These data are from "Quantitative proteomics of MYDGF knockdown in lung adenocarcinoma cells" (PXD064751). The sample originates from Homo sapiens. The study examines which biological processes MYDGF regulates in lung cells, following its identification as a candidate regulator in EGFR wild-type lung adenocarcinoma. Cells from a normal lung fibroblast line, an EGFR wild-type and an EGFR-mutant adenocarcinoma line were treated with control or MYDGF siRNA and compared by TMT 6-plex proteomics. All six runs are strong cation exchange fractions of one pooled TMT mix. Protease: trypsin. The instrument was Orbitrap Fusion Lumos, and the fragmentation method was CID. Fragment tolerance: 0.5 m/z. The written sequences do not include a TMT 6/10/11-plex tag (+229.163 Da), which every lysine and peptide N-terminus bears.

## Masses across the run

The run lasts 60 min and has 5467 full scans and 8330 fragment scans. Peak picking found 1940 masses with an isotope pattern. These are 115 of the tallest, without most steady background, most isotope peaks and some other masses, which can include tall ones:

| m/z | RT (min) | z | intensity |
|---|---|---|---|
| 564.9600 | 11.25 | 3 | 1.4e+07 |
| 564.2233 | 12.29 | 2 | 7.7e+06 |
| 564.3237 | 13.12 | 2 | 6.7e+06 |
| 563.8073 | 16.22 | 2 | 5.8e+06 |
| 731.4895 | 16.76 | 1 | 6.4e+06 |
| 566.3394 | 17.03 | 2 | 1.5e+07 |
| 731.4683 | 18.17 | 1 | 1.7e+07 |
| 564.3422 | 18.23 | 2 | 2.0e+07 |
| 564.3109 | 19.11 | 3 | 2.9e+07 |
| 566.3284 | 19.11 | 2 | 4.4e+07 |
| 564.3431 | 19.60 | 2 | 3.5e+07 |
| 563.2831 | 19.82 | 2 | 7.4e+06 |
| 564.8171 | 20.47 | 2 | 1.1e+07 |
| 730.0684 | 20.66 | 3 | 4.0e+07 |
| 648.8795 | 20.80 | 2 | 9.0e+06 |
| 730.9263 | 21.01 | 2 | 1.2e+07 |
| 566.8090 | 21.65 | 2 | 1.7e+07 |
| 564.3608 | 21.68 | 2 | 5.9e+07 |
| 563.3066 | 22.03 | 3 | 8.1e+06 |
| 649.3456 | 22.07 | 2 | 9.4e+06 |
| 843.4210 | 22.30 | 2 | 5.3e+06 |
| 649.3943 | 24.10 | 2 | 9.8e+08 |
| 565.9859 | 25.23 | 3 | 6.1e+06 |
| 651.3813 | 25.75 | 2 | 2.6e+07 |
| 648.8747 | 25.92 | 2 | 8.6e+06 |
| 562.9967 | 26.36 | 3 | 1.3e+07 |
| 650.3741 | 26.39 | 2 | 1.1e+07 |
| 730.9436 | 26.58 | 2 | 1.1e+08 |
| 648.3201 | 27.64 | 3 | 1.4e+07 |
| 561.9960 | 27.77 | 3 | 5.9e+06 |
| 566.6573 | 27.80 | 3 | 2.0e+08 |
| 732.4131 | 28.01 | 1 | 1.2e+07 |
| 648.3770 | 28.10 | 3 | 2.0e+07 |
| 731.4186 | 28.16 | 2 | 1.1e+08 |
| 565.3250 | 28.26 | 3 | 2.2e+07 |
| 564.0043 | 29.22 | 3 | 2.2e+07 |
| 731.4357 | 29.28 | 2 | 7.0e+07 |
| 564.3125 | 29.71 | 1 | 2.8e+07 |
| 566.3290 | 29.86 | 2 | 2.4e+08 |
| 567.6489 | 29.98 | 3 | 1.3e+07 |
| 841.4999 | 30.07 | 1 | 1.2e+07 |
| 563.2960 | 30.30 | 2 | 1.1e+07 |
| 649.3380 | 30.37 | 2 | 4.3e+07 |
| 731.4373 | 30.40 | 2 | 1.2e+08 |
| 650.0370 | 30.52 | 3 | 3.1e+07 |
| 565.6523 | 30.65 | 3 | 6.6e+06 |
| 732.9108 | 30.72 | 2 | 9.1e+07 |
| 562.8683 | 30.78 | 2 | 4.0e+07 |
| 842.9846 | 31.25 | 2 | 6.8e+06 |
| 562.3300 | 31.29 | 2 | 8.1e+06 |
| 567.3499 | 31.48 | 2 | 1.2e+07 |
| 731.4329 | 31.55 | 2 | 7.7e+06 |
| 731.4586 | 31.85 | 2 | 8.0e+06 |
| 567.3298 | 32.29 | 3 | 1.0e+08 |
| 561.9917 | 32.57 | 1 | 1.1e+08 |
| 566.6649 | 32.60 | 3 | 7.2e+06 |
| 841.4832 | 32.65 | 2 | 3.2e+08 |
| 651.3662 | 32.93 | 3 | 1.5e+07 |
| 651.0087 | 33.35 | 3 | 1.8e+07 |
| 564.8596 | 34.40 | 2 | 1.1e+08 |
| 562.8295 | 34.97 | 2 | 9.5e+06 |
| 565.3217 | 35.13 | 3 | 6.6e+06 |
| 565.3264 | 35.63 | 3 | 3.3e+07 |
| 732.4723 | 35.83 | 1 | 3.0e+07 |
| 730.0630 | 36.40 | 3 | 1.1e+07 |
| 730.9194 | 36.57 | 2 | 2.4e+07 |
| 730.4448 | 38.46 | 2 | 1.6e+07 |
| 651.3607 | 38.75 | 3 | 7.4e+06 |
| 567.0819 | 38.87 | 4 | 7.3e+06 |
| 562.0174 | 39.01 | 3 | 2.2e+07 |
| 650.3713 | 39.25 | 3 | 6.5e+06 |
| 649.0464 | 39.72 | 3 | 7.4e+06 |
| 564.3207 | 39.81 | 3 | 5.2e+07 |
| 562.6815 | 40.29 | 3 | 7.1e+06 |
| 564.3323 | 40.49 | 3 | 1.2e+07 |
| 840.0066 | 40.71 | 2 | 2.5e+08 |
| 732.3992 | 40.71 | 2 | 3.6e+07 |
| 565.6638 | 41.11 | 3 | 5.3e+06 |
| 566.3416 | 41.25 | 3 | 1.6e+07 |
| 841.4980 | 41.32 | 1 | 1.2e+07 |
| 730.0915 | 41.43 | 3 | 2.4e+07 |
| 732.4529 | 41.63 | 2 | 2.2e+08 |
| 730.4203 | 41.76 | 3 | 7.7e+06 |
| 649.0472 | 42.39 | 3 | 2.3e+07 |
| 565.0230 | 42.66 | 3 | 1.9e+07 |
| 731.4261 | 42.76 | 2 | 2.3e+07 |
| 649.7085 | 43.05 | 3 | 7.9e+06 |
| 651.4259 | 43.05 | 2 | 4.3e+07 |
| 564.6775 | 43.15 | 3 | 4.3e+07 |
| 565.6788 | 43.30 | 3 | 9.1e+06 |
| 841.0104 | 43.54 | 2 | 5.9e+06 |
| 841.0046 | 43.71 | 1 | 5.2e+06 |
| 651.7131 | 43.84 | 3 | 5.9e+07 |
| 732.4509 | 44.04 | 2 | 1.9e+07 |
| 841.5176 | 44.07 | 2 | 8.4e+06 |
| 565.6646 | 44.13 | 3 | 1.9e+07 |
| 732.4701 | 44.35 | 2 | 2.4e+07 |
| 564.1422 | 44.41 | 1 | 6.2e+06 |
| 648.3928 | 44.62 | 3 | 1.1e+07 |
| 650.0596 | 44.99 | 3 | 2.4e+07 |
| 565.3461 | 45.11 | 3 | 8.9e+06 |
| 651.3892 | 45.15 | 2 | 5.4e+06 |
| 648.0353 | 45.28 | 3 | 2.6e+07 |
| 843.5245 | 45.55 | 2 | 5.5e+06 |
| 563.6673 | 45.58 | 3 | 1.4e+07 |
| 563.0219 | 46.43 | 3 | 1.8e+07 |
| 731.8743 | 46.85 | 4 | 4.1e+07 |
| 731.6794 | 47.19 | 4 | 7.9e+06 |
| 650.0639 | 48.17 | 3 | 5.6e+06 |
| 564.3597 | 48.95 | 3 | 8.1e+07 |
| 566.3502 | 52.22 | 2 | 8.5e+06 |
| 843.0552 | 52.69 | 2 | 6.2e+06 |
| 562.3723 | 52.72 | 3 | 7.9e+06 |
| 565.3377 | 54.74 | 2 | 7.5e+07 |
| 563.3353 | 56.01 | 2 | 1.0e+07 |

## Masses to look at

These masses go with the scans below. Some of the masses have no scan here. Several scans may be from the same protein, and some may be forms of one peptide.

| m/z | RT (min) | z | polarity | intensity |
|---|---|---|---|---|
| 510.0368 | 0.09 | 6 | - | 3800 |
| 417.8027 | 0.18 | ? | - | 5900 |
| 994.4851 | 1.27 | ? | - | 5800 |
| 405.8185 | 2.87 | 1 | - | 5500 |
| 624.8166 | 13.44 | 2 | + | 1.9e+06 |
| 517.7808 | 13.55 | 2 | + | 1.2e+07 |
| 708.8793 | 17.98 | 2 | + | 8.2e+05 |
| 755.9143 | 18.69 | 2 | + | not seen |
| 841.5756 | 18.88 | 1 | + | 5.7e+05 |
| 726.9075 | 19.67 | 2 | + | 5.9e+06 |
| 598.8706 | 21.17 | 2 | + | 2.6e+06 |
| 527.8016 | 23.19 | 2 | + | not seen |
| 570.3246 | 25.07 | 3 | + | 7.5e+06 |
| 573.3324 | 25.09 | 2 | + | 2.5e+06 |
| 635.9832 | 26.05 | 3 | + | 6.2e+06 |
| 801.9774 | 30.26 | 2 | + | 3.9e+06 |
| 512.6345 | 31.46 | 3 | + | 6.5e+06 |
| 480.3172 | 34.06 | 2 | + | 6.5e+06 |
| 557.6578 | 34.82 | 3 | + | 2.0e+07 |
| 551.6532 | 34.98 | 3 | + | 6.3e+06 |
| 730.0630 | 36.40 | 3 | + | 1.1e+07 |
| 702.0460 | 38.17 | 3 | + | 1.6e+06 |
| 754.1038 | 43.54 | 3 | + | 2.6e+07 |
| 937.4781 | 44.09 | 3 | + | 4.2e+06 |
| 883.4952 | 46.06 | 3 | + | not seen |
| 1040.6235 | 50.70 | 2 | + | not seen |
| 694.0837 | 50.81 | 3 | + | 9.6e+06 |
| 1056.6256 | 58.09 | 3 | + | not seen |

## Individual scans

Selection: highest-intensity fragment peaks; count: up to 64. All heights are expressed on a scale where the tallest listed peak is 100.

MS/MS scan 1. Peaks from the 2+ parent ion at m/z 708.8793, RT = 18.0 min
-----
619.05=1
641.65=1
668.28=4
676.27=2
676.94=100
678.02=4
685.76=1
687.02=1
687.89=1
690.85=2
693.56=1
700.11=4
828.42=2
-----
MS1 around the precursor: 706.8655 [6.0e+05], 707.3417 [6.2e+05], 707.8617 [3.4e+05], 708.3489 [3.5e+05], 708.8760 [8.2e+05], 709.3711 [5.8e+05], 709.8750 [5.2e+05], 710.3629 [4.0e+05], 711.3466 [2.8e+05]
Candidate: ENNQIGPM[Oxidation]LR - 0.60 / other - 0.40
From: NFX1-type zinc finger-containing protein 1 (ZNFX1, Q9P2E3), if the peptide is right
Fragment matches: 828.42 [b(5)], 700.11 [prec-H2O 2+]

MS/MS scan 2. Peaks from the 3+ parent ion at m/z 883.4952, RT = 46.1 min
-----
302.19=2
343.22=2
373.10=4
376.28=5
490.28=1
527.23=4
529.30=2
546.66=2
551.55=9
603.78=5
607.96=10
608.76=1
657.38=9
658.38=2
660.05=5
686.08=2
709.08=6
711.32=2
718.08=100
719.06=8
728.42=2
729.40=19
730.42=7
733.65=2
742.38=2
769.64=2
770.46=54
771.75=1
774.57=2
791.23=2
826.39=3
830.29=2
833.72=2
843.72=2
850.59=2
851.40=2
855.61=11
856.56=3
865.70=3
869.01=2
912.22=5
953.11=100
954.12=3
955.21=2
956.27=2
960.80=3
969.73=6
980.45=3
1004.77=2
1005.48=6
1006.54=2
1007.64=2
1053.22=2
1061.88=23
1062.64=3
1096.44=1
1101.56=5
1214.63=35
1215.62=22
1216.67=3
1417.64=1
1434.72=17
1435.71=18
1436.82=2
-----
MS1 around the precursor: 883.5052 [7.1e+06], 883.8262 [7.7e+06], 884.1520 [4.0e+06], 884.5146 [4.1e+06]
Candidate: ILMAAPGM[Oxidation]AIPPFIM[Oxidation]NTLEK - 0.98
From: Sideroflexin-1 (SFXN1, Q9H9B4)
Fragment matches: 376.28 [y(1)], 980.45 [y(6)], 1434.72 [y(10)], 718.08 [y(10) 2+], 912.22 [y(14) 2+], 343.22 [b(1)], 729.40 [b(5)], 1101.56 [b(9)], 551.55 [b(9) 2+], 1214.63 [b(10)], 607.96 [b(10) 2+], 730.42 [b(5) 13C], 1215.62 [b(10) 13C], 1435.71 [y(10) 13C]

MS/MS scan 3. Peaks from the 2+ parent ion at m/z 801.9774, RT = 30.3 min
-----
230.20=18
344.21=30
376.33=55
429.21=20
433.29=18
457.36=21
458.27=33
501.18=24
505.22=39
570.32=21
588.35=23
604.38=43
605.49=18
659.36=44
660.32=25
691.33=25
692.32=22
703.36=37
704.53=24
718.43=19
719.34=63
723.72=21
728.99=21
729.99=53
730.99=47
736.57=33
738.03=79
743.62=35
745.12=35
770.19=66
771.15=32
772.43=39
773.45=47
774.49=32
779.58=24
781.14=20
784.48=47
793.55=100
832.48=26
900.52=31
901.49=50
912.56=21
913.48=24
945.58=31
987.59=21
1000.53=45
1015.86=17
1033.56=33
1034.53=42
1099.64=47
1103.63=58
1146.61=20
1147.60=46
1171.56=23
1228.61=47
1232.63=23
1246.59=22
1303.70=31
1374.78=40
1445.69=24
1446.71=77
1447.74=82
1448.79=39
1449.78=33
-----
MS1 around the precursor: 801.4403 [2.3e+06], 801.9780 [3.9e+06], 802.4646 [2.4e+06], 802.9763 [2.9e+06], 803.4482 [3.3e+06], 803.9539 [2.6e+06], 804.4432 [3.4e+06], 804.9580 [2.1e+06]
Candidate: AAESALQVVEK - 0.99
From: Elongin-A (ELOA, Q14241)
Fragment matches: 376.33 [y(1)], 505.22 [y(2)], 604.38 [y(3)], 703.36 [y(4)], 501.18 [b(3)], 588.35 [b(4)], 659.36 [b(5)], 772.43 [b(6)], 900.52 [b(7)], 570.32 [b(4)-H2O], 344.21 [a(2)], 605.49 [y(3) 13C]

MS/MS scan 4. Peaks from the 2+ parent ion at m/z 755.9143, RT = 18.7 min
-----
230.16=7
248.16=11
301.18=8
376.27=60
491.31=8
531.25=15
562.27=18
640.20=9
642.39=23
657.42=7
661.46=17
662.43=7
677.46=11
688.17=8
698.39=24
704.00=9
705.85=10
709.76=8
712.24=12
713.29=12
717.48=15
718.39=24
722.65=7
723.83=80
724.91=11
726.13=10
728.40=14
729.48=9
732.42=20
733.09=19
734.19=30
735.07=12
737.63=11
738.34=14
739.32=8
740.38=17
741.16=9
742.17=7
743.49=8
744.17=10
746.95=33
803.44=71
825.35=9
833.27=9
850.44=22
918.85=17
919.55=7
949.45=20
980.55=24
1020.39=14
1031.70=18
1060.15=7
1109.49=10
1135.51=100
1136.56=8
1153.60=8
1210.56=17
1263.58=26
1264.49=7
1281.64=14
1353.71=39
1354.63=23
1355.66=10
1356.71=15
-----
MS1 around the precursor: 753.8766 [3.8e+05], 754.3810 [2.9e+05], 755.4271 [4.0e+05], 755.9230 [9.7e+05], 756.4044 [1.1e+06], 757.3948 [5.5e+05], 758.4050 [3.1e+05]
Candidate: ATEGM[Dioxidation]VVADK - 0.90
From: Proteasome subunit beta type-7 (PSMB7, Q99436)
Fragment matches: 376.27 [y(1)], 491.31 [y(2)], 562.27 [y(3)], 661.46 [y(4)], 980.55 [y(7)], 1109.49 [y(8)], 1210.56 [y(9)], 301.18 [b(1)], 531.25 [b(3)], 850.44 [b(6)], 949.45 [b(7)], 1020.39 [b(8)], 1135.51 [b(9)], 746.95 [prec-H2O 2+], 662.43 [y(4) 13C], 1136.56 [b(9) 13C]

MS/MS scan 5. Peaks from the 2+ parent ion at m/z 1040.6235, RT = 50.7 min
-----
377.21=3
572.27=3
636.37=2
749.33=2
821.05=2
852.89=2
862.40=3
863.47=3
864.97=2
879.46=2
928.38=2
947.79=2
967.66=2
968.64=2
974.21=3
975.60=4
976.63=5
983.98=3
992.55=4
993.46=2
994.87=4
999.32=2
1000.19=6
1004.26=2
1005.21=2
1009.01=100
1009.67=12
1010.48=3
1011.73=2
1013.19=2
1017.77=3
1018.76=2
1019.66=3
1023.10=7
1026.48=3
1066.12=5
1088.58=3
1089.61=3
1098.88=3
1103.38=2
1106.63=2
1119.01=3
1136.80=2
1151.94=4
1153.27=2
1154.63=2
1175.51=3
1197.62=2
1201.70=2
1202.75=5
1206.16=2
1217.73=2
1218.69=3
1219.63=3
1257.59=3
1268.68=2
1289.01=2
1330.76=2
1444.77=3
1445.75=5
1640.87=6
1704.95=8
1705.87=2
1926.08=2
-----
Candidate: FPQFILLLQDM[Oxidation]LK - 0.90
From: Rho guanine nucleotide exchange factor 10 (ARHGEF10, O15013) (or a close relative)
Fragment matches: 636.37 [y(3)], 879.46 [y(5)], 992.55 [y(6)], 1218.69 [y(8)], 377.21 [b(1)], 749.33 [b(4)], 975.60 [b(6)], 1444.77 [b(10)], 1704.95 [b(12)], 993.46 [y(6) 13C], 1219.63 [y(8) 13C], 1705.87 [b(12) 13C]

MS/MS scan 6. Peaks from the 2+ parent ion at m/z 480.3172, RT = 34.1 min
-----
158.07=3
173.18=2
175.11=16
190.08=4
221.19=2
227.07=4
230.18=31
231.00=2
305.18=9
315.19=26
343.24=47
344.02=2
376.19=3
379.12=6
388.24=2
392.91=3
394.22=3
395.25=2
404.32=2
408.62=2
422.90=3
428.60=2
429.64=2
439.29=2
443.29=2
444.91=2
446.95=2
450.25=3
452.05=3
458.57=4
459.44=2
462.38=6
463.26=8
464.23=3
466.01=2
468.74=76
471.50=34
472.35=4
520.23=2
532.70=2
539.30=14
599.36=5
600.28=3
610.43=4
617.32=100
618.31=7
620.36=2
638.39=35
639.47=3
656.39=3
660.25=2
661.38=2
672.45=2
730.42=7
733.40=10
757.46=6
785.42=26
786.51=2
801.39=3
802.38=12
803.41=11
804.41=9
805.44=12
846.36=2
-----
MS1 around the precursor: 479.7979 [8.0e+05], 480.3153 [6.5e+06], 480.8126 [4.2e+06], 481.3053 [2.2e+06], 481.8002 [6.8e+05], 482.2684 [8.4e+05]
Candidate: none found

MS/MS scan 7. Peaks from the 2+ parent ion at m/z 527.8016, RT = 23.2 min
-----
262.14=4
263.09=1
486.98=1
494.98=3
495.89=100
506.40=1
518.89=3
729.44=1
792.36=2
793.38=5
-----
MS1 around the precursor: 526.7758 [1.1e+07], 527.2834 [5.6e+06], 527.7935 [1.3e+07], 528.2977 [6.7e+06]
Candidate: YLLM[Oxidation]GGR - 0.60 / other - 0.40
From: NFX1-type zinc finger-containing protein 1 (ZNFX1, Q9P2E3), if the peptide is right
Fragment matches: 506.40 [b(2)], 518.89 [prec-H2O 2+]

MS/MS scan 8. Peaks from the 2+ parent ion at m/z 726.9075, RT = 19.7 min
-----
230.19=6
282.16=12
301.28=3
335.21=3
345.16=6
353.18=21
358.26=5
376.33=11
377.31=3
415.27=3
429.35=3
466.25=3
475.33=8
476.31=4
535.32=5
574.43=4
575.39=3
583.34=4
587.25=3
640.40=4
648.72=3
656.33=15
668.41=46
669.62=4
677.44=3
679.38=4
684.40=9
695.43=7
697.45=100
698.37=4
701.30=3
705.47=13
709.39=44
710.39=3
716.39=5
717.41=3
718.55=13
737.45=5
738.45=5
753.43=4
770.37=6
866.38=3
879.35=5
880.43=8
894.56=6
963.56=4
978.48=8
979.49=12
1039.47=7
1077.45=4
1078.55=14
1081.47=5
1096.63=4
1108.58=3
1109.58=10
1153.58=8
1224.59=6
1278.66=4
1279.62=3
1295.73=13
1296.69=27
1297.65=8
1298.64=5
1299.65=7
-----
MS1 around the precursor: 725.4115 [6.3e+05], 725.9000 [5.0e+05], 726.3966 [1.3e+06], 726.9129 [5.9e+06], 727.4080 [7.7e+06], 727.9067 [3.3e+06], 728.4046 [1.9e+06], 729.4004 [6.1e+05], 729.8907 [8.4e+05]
Candidate: DGGQEYVVK - 0.90
From: Periplakin (PPL, O60437)
Fragment matches: 376.33 [y(1)], 475.33 [y(2)], 574.43 [y(3)], 737.45 [y(4)], 866.38 [y(5)], 1108.58 [y(8)], 345.16 [b(1)], 587.25 [b(4)], 716.39 [b(5)], 879.35 [b(6)], 978.48 [b(7)], 1077.45 [b(8)], 358.26 [y(1)-H2O], 377.31 [y(1) 13C]

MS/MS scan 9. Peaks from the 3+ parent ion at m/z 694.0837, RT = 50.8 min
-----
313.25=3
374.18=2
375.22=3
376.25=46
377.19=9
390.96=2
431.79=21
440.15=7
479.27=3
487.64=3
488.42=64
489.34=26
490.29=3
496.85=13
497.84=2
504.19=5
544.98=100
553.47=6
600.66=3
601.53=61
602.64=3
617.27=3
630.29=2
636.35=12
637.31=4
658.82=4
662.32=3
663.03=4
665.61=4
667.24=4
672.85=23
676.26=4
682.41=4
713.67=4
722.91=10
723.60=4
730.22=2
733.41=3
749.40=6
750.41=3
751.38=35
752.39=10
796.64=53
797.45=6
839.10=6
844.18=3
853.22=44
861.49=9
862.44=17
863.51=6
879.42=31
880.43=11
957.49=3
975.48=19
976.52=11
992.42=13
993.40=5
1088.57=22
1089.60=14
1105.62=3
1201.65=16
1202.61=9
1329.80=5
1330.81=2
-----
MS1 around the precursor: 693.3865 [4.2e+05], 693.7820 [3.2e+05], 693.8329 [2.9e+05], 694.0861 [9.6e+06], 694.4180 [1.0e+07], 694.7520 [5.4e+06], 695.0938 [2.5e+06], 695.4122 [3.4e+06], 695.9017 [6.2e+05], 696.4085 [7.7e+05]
Same neutral mass as scan 5, at another charge and at about the same time. Shared peaks include scan 5's b(4), b(6), y(3), y(5) and y(6).
Candidate: FPQFILLLQDM[Oxidation]LK - 0.99
From: Rho guanine nucleotide exchange factor 10 (ARHGEF10, O15013) (or a close relative)
Fragment matches: 376.25 [y(1)], 489.34 [y(2)], 636.35 [y(3)], 751.38 [y(4)], 879.42 [y(5)], 440.15 [y(5) 2+], 992.42 [y(6)], 496.85 [y(6) 2+], 1105.62 [y(7)], 553.47 [y(7) 2+], 749.40 [b(4)], 862.44 [b(5)], 431.79 [b(5) 2+], 975.48 [b(6)], 488.42 [b(6) 2+], 1088.57 [b(7)], 544.98 [b(7) 2+], 1201.65 [b(8)], 601.53 [b(8) 2+], 1329.80 [b(9)], 722.91 [b(10) 2+], 796.64 [b(11) 2+], 853.22 [b(12) 2+], 733.41 [y(4)-H2O], 861.49 [y(5)-H2O], 957.49 [b(6)-H2O], 479.27 [b(6)-H2O 2+], 490.29 [y(2) 13C], 637.31 [y(3) 13C], 750.41 [b(4) 13C], 752.39 [y(4) 13C], 863.51 [b(5) 13C], 880.43 [y(5) 13C], 976.52 [b(6) 13C], 993.40 [y(6) 13C], 1089.60 [b(7) 13C], 1202.61 [b(8) 13C], 1330.81 [b(9) 13C]

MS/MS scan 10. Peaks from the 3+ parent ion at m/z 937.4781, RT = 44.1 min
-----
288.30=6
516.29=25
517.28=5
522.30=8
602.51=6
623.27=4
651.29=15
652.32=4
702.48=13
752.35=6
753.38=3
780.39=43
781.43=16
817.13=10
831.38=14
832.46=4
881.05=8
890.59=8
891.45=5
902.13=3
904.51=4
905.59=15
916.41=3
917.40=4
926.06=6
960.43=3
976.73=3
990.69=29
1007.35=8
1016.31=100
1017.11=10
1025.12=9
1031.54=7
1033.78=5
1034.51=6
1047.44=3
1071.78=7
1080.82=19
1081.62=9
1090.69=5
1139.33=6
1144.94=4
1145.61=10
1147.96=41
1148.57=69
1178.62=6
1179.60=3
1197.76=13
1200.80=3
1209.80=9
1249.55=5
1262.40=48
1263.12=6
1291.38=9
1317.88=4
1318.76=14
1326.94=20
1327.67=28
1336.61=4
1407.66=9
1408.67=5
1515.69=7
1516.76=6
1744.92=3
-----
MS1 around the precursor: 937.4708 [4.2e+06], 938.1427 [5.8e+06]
Candidate: YEEEPGLRAEASAFAESIDVELR - 0.99
From: Periplakin (PPL, O60437)
Fragment matches: 288.30 [y(2)], 516.29 [y(4)], 831.38 [y(7)], 960.43 [y(8)], 1031.54 [y(9)], 1178.62 [y(10)], 1249.55 [y(11)], 1336.61 [y(12)], 1407.66 [y(13)], 1016.31 [y(19) 2+], 1080.82 [y(20) 2+], 1144.94 [y(21) 2+], 1209.80 [y(22) 2+], 522.30 [b(2)], 651.29 [b(3)], 780.39 [b(4)], 1047.44 [b(7)], 602.51 [b(8) 2+], 702.48 [b(10) 2+], 817.13 [b(13) 2+], 890.59 [b(14) 2+], 926.06 [b(15) 2+], 990.69 [b(16) 2+], 1090.69 [b(18) 2+], 1147.96 [b(19) 2+], 1197.76 [b(20) 2+], 1262.40 [b(21) 2+], 1318.76 [b(22) 2+], 916.41 [b(6)-H2O], 1025.12 [b(17)-H2O 2+], 623.27 [a(3)], 752.35 [a(4)], 517.28 [y(4) 13C], 652.32 [b(3) 13C], 832.46 [y(7) 13C], 1179.60 [y(10) 13C], 1408.67 [y(13) 13C]

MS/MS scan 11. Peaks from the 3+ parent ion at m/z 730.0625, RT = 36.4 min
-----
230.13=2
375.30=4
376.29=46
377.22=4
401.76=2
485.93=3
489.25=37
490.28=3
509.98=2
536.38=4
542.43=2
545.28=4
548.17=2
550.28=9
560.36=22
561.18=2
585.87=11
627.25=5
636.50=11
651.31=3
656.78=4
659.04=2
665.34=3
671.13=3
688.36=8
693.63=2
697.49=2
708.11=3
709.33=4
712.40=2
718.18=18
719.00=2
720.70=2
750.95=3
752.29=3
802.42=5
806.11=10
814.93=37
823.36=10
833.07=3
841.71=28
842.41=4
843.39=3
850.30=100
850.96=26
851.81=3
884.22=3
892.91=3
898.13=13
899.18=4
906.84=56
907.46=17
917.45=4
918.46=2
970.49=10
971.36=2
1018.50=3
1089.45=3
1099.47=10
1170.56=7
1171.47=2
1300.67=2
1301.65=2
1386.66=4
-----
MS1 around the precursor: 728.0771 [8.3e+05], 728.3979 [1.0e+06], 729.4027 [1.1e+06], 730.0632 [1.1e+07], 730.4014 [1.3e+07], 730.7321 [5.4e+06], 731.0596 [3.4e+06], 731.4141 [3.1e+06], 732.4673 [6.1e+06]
Candidate: GPD[Dehydrated]GLTAFEATDNQAIK - 0.70 / GPDGLT[Dehydrated]AFEATDNQAIK - 0.10 / other - 0.20
From: Myotrophin (MTPN, P58546)
Fragment matches (best match): 376.29 [y(1)], 489.25 [y(2)], 560.36 [y(3)], 688.36 [y(4)], 802.42 [y(5)], 401.76 [y(5) 2+], 917.45 [y(6)], 1018.50 [y(7)], 1089.45 [y(8)], 545.28 [y(8) 2+], 651.31 [b(5)], 752.29 [b(6)], 823.36 [b(7)], 970.49 [b(8)], 485.93 [b(8) 2+], 1099.47 [b(9)], 550.28 [b(9) 2+], 1170.56 [b(10)], 585.87 [b(10) 2+], 636.50 [b(11) 2+], 1386.66 [b(12)], 750.95 [b(13) 2+], 814.93 [b(14) 2+], 850.30 [b(15) 2+], 906.84 [b(16) 2+], 536.38 [y(8)-H2O 2+], 627.25 [b(11)-H2O 2+], 806.11 [b(14)-H2O 2+], 898.13 [b(16)-H2O 2+], 841.71 [b(15)-H2O 2+ or b(15)-NH3 2+], 377.22 [y(1) 13C], 490.28 [y(2) 13C], 561.18 [y(3) 13C], 918.46 [y(6) 13C], 971.36 [b(8) 13C], 1171.47 [b(10) 13C]

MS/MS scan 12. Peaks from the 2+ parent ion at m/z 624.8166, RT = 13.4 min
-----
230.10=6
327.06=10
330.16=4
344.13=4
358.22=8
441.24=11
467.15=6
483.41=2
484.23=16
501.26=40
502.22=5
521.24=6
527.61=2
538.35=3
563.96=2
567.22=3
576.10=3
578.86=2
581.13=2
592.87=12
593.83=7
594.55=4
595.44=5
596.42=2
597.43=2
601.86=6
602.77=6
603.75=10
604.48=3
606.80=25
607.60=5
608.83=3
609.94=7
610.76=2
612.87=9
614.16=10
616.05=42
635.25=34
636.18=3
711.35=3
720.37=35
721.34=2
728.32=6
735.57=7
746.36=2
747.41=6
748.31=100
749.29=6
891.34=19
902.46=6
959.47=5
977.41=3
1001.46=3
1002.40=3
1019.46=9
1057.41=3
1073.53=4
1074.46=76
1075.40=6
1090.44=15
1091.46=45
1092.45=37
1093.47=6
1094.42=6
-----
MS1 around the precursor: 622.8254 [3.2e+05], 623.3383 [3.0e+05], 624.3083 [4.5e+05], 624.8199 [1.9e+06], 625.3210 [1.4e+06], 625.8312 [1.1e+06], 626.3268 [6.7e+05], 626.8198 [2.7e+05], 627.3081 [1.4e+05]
Candidate: QM[Dioxidation]NIPGGDR - 0.90
From: Testin (TES, Q9UGI8)
Fragment matches: 501.26 [y(5)], 614.16 [y(6)], 728.32 [y(7)], 891.34 [y(8)], 358.22 [b(1)], 521.24 [b(2)], 635.25 [b(3)], 748.31 [b(4)], 902.46 [b(6)], 959.47 [b(7)], 1074.46 [b(8)], 484.23 [y(5)-NH3], 711.35 [y(7)-NH3], 1057.41 [b(8)-NH3], 720.37 [a(4)], 616.05 [prec-H2O 2+], 502.22 [y(5) 13C], 636.18 [b(3) 13C], 749.29 [b(4) 13C], 1075.40 [b(8) 13C]

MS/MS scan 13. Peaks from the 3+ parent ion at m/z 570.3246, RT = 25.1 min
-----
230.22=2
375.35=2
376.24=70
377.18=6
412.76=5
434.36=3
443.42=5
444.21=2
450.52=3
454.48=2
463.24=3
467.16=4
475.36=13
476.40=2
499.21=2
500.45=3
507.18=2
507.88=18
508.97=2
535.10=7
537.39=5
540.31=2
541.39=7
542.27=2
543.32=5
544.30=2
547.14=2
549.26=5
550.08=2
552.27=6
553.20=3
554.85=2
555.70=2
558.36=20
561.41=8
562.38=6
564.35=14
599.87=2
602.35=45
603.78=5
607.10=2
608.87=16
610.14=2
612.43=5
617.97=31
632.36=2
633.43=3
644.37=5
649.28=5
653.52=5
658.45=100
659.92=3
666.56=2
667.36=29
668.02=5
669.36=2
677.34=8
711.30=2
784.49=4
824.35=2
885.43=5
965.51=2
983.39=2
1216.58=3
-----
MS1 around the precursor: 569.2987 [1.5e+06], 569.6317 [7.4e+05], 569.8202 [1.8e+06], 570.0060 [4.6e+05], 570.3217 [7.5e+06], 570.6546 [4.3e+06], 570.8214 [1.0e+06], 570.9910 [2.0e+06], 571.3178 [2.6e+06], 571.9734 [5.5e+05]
Candidate: VLVAGDTM[Oxidation]DSVK - 0.99
From: AP-2 complex subunit alpha-2 (AP2A2, O94973)
Fragment matches: 376.24 [y(1)], 475.36 [y(2)], 677.34 [y(4)], 412.76 [y(5) 2+], 463.24 [y(6) 2+], 549.26 [y(8) 2+], 541.39 [b(3)], 612.43 [b(4)], 669.36 [b(5)], 784.49 [b(6)], 885.43 [b(7)], 443.42 [b(7) 2+], 617.97 [b(10) 2+], 667.36 [b(11) 2+], 507.88 [b(8)-H2O 2+], 1216.58 [b(10)-H2O], 608.87 [b(10)-H2O 2+], 658.45 [b(11)-H2O 2+], 564.35 [prec-H2O 3+], 377.18 [y(1) 13C], 476.40 [y(2) 13C], 542.27 [b(3) 13C]

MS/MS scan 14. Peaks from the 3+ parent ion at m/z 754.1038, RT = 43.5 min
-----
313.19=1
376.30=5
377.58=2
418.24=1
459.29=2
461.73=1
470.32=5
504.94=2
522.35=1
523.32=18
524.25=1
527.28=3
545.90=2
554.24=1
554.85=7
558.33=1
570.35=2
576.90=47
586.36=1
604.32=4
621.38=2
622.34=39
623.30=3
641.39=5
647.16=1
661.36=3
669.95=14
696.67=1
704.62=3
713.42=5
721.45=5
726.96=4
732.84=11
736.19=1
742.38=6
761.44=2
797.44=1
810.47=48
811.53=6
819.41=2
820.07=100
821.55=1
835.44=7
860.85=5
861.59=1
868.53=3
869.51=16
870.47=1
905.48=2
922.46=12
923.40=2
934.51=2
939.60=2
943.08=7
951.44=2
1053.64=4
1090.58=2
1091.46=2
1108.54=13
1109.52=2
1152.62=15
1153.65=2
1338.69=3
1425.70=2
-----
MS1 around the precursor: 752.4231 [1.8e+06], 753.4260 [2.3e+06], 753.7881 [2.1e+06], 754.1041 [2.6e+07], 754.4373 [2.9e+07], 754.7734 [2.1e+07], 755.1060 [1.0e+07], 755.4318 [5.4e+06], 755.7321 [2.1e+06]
Candidate: IVQALNANVWSNVVM[Oxidation]K - 0.99
From: Alpha- and gamma-adaptin-binding protein p34 (AAGAB, Q6PD74)
Fragment matches: 376.30 [y(1)], 523.32 [y(2)], 622.34 [y(3)], 721.45 [y(4)], 835.44 [y(5)], 922.46 [y(6)], 1108.54 [y(7)], 554.85 [y(7) 2+], 810.47 [y(12) 2+], 570.35 [b(3)], 641.39 [b(4)], 868.53 [b(6)], 939.60 [b(7)], 1053.64 [b(8)], 527.28 [b(8) 2+], 1152.62 [b(9)], 576.90 [b(9) 2+], 1338.69 [b(10)], 669.95 [b(10) 2+], 713.42 [b(11) 2+], 820.07 [b(13) 2+], 869.51 [b(14) 2+], 943.08 [b(15) 2+], 1091.46 [y(7)-NH3], 524.25 [y(2) 13C], 923.40 [y(6) 13C], 1109.52 [y(7) 13C], 1153.65 [b(9) 13C]

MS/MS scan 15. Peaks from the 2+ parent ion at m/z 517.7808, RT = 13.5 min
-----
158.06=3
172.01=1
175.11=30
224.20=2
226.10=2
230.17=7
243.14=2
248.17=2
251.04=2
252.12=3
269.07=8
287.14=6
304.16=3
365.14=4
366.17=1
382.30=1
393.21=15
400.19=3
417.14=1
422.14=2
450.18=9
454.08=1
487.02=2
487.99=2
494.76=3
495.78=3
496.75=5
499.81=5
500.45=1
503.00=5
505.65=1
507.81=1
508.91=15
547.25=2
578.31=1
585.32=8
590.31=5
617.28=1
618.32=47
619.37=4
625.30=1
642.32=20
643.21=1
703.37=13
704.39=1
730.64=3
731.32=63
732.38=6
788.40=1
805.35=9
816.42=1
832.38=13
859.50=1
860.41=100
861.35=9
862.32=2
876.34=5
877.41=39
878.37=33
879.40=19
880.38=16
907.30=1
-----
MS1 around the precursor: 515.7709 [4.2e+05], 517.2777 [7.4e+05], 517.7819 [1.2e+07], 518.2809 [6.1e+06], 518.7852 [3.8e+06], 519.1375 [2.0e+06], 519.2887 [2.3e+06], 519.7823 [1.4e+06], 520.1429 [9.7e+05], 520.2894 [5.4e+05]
Candidate: M[Dioxidation]GPAIER - 0.90
From: Heterogeneous nuclear ribonucleoprotein M (HNRNPM, P52272) (or a close relative)
Fragment matches: 175.11 [y(1)], 304.16 [y(2)], 585.32 [y(5)], 642.32 [y(6)], 393.21 [b(1)], 450.18 [b(2)], 618.32 [b(4)], 731.32 [b(5)], 860.41 [b(6)], 158.06 [y(1)-NH3], 287.14 [y(2)-NH3], 400.19 [y(3)-NH3], 365.14 [a(1)], 422.14 [a(2)], 590.31 [a(4)], 703.37 [a(5)], 832.38 [a(6)], 508.91 [prec-H2O 2+], 619.37 [b(4) 13C], 643.21 [y(6) 13C], 732.38 [b(5) 13C], 861.35 [b(6) 13C]

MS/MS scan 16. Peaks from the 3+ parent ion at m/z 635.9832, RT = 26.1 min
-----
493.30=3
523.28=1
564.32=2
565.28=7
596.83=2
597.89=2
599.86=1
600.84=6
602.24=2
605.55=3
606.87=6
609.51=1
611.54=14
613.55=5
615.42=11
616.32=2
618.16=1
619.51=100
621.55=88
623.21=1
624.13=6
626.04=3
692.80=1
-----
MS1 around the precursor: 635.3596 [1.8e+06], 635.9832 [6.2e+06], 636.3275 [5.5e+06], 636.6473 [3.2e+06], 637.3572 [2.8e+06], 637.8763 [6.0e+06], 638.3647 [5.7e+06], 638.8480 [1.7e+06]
Candidate: not identified

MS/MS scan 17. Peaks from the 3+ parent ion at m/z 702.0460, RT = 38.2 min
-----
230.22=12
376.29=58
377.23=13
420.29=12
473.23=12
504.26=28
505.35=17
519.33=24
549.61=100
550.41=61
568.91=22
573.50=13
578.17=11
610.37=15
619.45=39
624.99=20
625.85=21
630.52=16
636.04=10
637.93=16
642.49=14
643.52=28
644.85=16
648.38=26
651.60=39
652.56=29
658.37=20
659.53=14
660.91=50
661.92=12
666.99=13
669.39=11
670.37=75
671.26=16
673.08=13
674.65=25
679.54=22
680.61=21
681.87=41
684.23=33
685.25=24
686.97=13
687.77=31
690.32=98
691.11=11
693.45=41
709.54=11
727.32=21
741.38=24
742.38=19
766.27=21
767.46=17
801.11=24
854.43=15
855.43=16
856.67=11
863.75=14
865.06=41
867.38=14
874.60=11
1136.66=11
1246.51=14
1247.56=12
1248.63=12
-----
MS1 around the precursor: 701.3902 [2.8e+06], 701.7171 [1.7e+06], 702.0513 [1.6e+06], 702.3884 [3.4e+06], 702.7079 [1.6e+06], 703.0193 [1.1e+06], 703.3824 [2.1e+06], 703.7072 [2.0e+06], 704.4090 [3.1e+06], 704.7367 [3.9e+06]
Candidate: FGIQAQM[Dioxidation]VTTDFQK - 0.40 / other - 0.60
From: Proteasome subunit beta type-3 (PSMB3, P49720), if the peptide is right
Fragment matches: 376.29 [y(1)], 504.26 [y(2)], 651.60 [y(3)], 766.27 [y(4)], 867.38 [y(5)], 874.60 [b(6)], 1136.66 [b(8)], 568.91 [b(8) 2+], 619.45 [b(9) 2+], 727.32 [b(11) 2+], 801.11 [b(12) 2+], 658.37 [b(4)-NH3], 610.37 [b(9)-H2O 2+], 660.91 [b(10)-H2O 2+], 519.33 [a(3) or b(7) 2+]

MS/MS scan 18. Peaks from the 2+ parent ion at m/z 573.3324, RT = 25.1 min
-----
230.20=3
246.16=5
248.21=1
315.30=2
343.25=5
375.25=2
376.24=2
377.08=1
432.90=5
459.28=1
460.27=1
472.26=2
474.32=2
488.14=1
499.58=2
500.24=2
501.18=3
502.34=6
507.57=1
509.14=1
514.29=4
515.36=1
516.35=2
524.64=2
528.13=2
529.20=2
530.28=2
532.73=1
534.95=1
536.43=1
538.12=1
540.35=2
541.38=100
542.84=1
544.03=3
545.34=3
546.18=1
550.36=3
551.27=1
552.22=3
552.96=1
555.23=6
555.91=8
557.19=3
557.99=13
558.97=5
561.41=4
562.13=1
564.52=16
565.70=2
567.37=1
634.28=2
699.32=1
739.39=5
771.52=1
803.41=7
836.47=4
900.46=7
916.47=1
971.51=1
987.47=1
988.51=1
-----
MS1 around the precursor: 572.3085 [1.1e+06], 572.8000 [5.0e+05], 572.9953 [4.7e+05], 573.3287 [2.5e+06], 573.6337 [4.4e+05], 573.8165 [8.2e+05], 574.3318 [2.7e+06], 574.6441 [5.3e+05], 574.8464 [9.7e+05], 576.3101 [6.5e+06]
Candidate: IMLSPEAR - 0.99
From: NAD kinase (NADK, O95544)
Fragment matches: 246.16 [y(2)], 803.41 [y(7)], 343.25 [b(1)], 900.46 [b(6)], 315.30 [a(1)], 564.52 [prec-H2O 2+]

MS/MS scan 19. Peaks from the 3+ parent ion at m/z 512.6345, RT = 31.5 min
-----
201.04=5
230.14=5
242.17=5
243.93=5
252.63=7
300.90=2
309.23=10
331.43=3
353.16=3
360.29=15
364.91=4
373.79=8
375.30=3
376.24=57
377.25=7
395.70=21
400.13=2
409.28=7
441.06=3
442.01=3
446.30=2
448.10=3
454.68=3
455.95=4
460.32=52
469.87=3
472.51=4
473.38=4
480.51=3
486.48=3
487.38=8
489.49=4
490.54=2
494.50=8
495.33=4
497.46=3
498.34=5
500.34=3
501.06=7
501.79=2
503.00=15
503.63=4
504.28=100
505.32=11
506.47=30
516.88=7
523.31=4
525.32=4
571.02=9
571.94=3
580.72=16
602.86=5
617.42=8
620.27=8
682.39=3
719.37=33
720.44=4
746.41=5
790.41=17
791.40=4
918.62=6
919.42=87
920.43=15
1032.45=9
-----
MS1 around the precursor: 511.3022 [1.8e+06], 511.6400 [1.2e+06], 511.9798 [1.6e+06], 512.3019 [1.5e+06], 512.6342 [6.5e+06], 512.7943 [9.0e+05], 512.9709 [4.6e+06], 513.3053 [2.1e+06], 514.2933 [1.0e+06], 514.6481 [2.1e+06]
Candidate: ENFVAEIQK - 0.99
From: Histidine--tRNA ligase, mitochondrial (HARS2, P49590)
Fragment matches: 376.24 [y(1)], 504.28 [y(2)], 252.63 [y(2) 2+], 617.42 [y(3)], 309.23 [y(3) 2+], 746.41 [y(4)], 373.79 [y(4) 2+], 409.28 [y(5) 2+], 620.27 [b(3)], 719.37 [b(4)], 360.29 [b(4) 2+], 790.41 [b(5)], 395.70 [b(5) 2+], 919.42 [b(6)], 460.32 [b(6) 2+], 1032.45 [b(7)], 516.88 [b(7) 2+], 377.25 [y(1) 13C], 505.32 [y(2) 13C], 720.44 [b(4) 13C], 791.40 [b(5) 13C], 920.43 [b(6) 13C]

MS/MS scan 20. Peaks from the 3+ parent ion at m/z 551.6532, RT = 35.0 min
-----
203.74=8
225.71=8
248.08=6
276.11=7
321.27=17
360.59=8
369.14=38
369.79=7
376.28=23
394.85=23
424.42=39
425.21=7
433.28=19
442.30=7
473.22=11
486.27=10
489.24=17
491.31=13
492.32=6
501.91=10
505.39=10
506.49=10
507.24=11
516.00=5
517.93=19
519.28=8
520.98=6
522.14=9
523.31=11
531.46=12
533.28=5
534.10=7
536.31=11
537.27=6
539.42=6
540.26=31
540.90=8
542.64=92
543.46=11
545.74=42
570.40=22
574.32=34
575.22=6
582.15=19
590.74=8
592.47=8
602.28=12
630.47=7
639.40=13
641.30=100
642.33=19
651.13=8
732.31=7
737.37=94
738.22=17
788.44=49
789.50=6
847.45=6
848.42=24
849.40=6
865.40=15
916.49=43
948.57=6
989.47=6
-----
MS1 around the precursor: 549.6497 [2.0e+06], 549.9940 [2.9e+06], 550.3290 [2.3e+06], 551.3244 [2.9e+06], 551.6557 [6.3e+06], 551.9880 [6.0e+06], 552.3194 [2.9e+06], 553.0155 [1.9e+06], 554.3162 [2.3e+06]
Candidate: LVQAFQYT[Dehydrated]DK - 0.75 / LVQAFQYTD[Dehydrated]K - 0.10
From: Peroxiredoxin-4 (PRDX4, Q13162)
Fragment matches (best match): 376.28 [y(1)], 491.31 [y(2)], 574.32 [y(3)], 737.37 [y(4)], 369.14 [y(4) 2+], 865.40 [y(5)], 433.28 [y(5) 2+], 507.24 [y(6) 2+], 542.64 [y(7) 2+], 442.30 [b(2)], 570.40 [b(3)], 641.30 [b(4)], 321.27 [b(4) 2+], 788.44 [b(5)], 394.85 [b(5) 2+], 916.49 [b(6)], 540.26 [b(7) 2+], 582.15 [b(8) 2+], 639.40 [b(9) 2+], 473.22 [y(2)-H2O], 847.45 [y(5)-H2O], 848.42 [y(5)-NH3], 533.28 [y(7)-H2O 2+], 531.46 [b(7)-H2O 2+], 630.47 [b(9)-H2O 2+], 545.74 [prec-H2O 3+], 575.22 [y(3) 13C], 642.33 [b(4) 13C], 738.22 [y(4) 13C], 789.50 [b(5) 13C], 849.40 [y(5)-NH3 13C]

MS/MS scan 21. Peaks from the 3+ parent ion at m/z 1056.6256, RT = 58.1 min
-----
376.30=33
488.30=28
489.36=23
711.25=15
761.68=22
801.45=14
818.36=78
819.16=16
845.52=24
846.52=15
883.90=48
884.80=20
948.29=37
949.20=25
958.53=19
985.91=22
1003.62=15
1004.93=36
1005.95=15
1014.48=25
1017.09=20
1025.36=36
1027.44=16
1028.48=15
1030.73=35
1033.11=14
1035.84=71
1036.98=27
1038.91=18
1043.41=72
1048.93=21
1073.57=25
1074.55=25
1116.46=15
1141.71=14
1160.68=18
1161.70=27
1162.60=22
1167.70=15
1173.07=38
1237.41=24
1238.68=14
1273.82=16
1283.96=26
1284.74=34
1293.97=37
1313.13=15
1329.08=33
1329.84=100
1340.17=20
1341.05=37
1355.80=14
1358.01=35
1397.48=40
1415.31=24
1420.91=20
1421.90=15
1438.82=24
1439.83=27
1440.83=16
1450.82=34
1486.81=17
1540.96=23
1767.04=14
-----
Candidate: IQQLVQDIASLTLLEISDLNELLK - 0.90
From: Large ribosomal subunit protein bL12m (MRPL12, P52815)
Fragment matches: 376.30 [y(1)], 845.52 [y(5)], 958.53 [y(6)], 1073.57 [y(7)], 1160.68 [y(8)], 1273.82 [y(9)], 1167.70 [b(8)], 1238.68 [b(9)], 1438.82 [b(11)], 883.90 [b(14) 2+], 948.29 [b(15) 2+], 1004.93 [b(16) 2+], 1283.96 [b(21) 2+], 1420.91 [b(11)-H2O], 761.68 [b(12)-H2O 2+], 846.52 [y(5) 13C], 1421.90 [b(11)-H2O 13C], 1439.83 [b(11) 13C]

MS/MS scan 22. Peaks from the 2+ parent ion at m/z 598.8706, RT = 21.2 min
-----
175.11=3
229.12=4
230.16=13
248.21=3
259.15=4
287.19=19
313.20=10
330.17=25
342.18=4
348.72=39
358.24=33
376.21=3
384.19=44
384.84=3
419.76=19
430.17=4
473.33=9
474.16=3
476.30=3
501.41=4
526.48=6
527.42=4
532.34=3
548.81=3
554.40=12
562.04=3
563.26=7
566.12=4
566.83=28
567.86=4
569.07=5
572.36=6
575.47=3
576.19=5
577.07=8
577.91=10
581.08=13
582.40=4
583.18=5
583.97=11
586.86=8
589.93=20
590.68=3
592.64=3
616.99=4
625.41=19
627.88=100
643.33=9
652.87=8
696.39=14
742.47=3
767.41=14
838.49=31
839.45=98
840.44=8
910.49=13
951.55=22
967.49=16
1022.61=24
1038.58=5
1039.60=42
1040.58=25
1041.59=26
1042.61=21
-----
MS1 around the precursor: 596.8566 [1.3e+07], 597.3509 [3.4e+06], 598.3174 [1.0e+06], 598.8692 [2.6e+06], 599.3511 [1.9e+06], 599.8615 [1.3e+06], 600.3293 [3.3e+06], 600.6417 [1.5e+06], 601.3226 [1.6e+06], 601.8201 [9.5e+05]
Candidate: GAPVAAAALAR - 0.99
From: EP300-interacting inhibitor of differentiation 2 (EID2, Q8N6I1)
Fragment matches: 175.11 [y(1)], 430.17 [y(4)], 501.41 [y(5)], 572.36 [y(6)], 643.33 [y(7)], 742.47 [y(8)], 839.45 [y(9)], 910.49 [y(10)], 287.19 [b(1)], 358.24 [b(2)], 554.40 [b(4)], 625.41 [b(5)], 696.39 [b(6)], 767.41 [b(7)], 838.49 [b(8)], 951.55 [b(9)], 1022.61 [b(10)], 229.12 [y(2)-NH3], 342.18 [y(3)-NH3], 259.15 [a(1)], 330.17 [a(2)], 526.48 [a(4)], 589.93 [prec-H2O 2+], 840.44 [y(9) 13C]

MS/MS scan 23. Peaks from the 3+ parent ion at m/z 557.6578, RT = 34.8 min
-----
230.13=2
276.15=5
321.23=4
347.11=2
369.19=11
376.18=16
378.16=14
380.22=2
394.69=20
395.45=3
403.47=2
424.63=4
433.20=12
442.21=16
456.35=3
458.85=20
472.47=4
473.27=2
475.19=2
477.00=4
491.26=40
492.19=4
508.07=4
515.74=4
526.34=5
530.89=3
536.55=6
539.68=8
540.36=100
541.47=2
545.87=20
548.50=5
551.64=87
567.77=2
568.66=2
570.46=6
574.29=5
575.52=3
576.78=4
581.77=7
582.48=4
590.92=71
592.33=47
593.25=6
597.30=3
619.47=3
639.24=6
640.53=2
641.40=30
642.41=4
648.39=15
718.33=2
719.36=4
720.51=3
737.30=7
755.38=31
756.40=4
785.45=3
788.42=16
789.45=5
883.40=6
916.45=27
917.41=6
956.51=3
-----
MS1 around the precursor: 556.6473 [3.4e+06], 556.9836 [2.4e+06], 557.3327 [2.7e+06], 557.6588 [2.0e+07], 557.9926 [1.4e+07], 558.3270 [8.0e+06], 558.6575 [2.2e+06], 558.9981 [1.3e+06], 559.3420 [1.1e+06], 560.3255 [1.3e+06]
Candidate: LVQAFQYTDK - 0.99
From: Peroxiredoxin-4 (PRDX4, Q13162)
Fragment matches: 376.18 [y(1)], 491.26 [y(2)], 592.33 [y(3)], 755.38 [y(4)], 378.16 [y(4) 2+], 883.40 [y(5)], 515.74 [y(6) 2+], 570.46 [b(3)], 641.40 [b(4)], 788.42 [b(5)], 394.69 [b(5) 2+], 916.45 [b(6)], 458.85 [b(6) 2+], 540.36 [b(7) 2+], 590.92 [b(8) 2+], 648.39 [b(9) 2+], 574.29 [y(3)-H2O], 433.20 [y(5)-H2O 2+], 442.21 [y(5) 2+ or b(2)], 492.19 [y(2) 13C], 593.25 [y(3) 13C], 642.41 [b(4) 13C], 756.40 [y(4) 13C], 789.45 [b(5) 13C], 917.41 [b(6) 13C]

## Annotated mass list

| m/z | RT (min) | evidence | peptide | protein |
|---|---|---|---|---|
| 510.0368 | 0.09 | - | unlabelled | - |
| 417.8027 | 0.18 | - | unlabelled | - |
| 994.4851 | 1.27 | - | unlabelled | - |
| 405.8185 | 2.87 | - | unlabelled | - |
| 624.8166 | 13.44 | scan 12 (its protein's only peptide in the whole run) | QM[Dioxidation]NIPGGDR | TES (rests on one peptide) |
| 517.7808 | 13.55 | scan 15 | M[Dioxidation]GPAIER | HNRNPM (or a close relative) |
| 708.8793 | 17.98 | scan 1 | ENNQIGPM[Oxidation]LR (uncertain) | ZNFX1, if the peptide is right |
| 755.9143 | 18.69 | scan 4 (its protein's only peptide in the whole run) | ATEGM[Dioxidation]VVADK | PSMB7 (rests on one peptide) |
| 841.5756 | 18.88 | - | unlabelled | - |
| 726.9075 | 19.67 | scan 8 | DGGQEYVVK | PPL |
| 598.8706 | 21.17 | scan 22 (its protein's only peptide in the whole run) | GAPVAAAALAR | EID2 (rests on one peptide) |
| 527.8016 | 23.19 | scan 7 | YLLM[Oxidation]GGR (uncertain) | ZNFX1, if the peptide is right |
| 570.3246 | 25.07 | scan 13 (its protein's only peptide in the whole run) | VLVAGDTM[Oxidation]DSVK | AP2A2 (rests on one peptide) |
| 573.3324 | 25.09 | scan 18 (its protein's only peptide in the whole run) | IMLSPEAR | NADK (rests on one peptide) |
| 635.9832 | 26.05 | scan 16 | unlabelled | - |
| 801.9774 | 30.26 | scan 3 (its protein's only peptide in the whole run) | AAESALQVVEK | ELOA (rests on one peptide) |
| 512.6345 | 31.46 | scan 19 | ENFVAEIQK | HARS2 |
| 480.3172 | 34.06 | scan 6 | unlabelled | - |
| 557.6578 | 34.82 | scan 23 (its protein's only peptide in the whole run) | LVQAFQYTDK | PRDX4 (rests on one peptide) |
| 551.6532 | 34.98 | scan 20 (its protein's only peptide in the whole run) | LVQAFQYT[Dehydrated]DK (site uncertain) | PRDX4 (rests on one peptide) |
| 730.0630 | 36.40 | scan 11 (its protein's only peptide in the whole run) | GPD[Dehydrated]GLTAFEATDNQAIK (site uncertain) | MTPN (rests on one peptide) |
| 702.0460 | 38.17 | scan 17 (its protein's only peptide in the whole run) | FGIQAQM[Dioxidation]VTTDFQK (only a guess) | PSMB3, if the peptide is right (rests on one peptide) |
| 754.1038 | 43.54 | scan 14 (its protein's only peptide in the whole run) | IVQALNANVWSNVVM[Oxidation]K | AAGAB (rests on one peptide) |
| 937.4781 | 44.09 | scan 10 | YEEEPGLRAEASAFAESIDVELR | PPL |
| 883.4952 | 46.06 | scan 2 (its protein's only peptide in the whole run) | ILMAAPGM[Oxidation]AIPPFIM[Oxidation]NTLEK | SFXN1 (rests on one peptide) |
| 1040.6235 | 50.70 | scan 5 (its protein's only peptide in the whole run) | FPQFILLLQDM[Oxidation]LK | ARHGEF10 (or a close relative) (rests on one peptide) |
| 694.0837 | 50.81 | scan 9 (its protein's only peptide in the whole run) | FPQFILLLQDM[Oxidation]LK | ARHGEF10 (or a close relative) (rests on one peptide) |
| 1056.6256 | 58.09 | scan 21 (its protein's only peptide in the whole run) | IQQLVQDIASLTLLEISDLNELLK | MRPL12 (rests on one peptide) |

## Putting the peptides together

- Scans 8 and 10: 2 peptides of Periplakin (PPL, O60437). These scans cover residues 987-995 and 1358-1380 of its 1756 residues.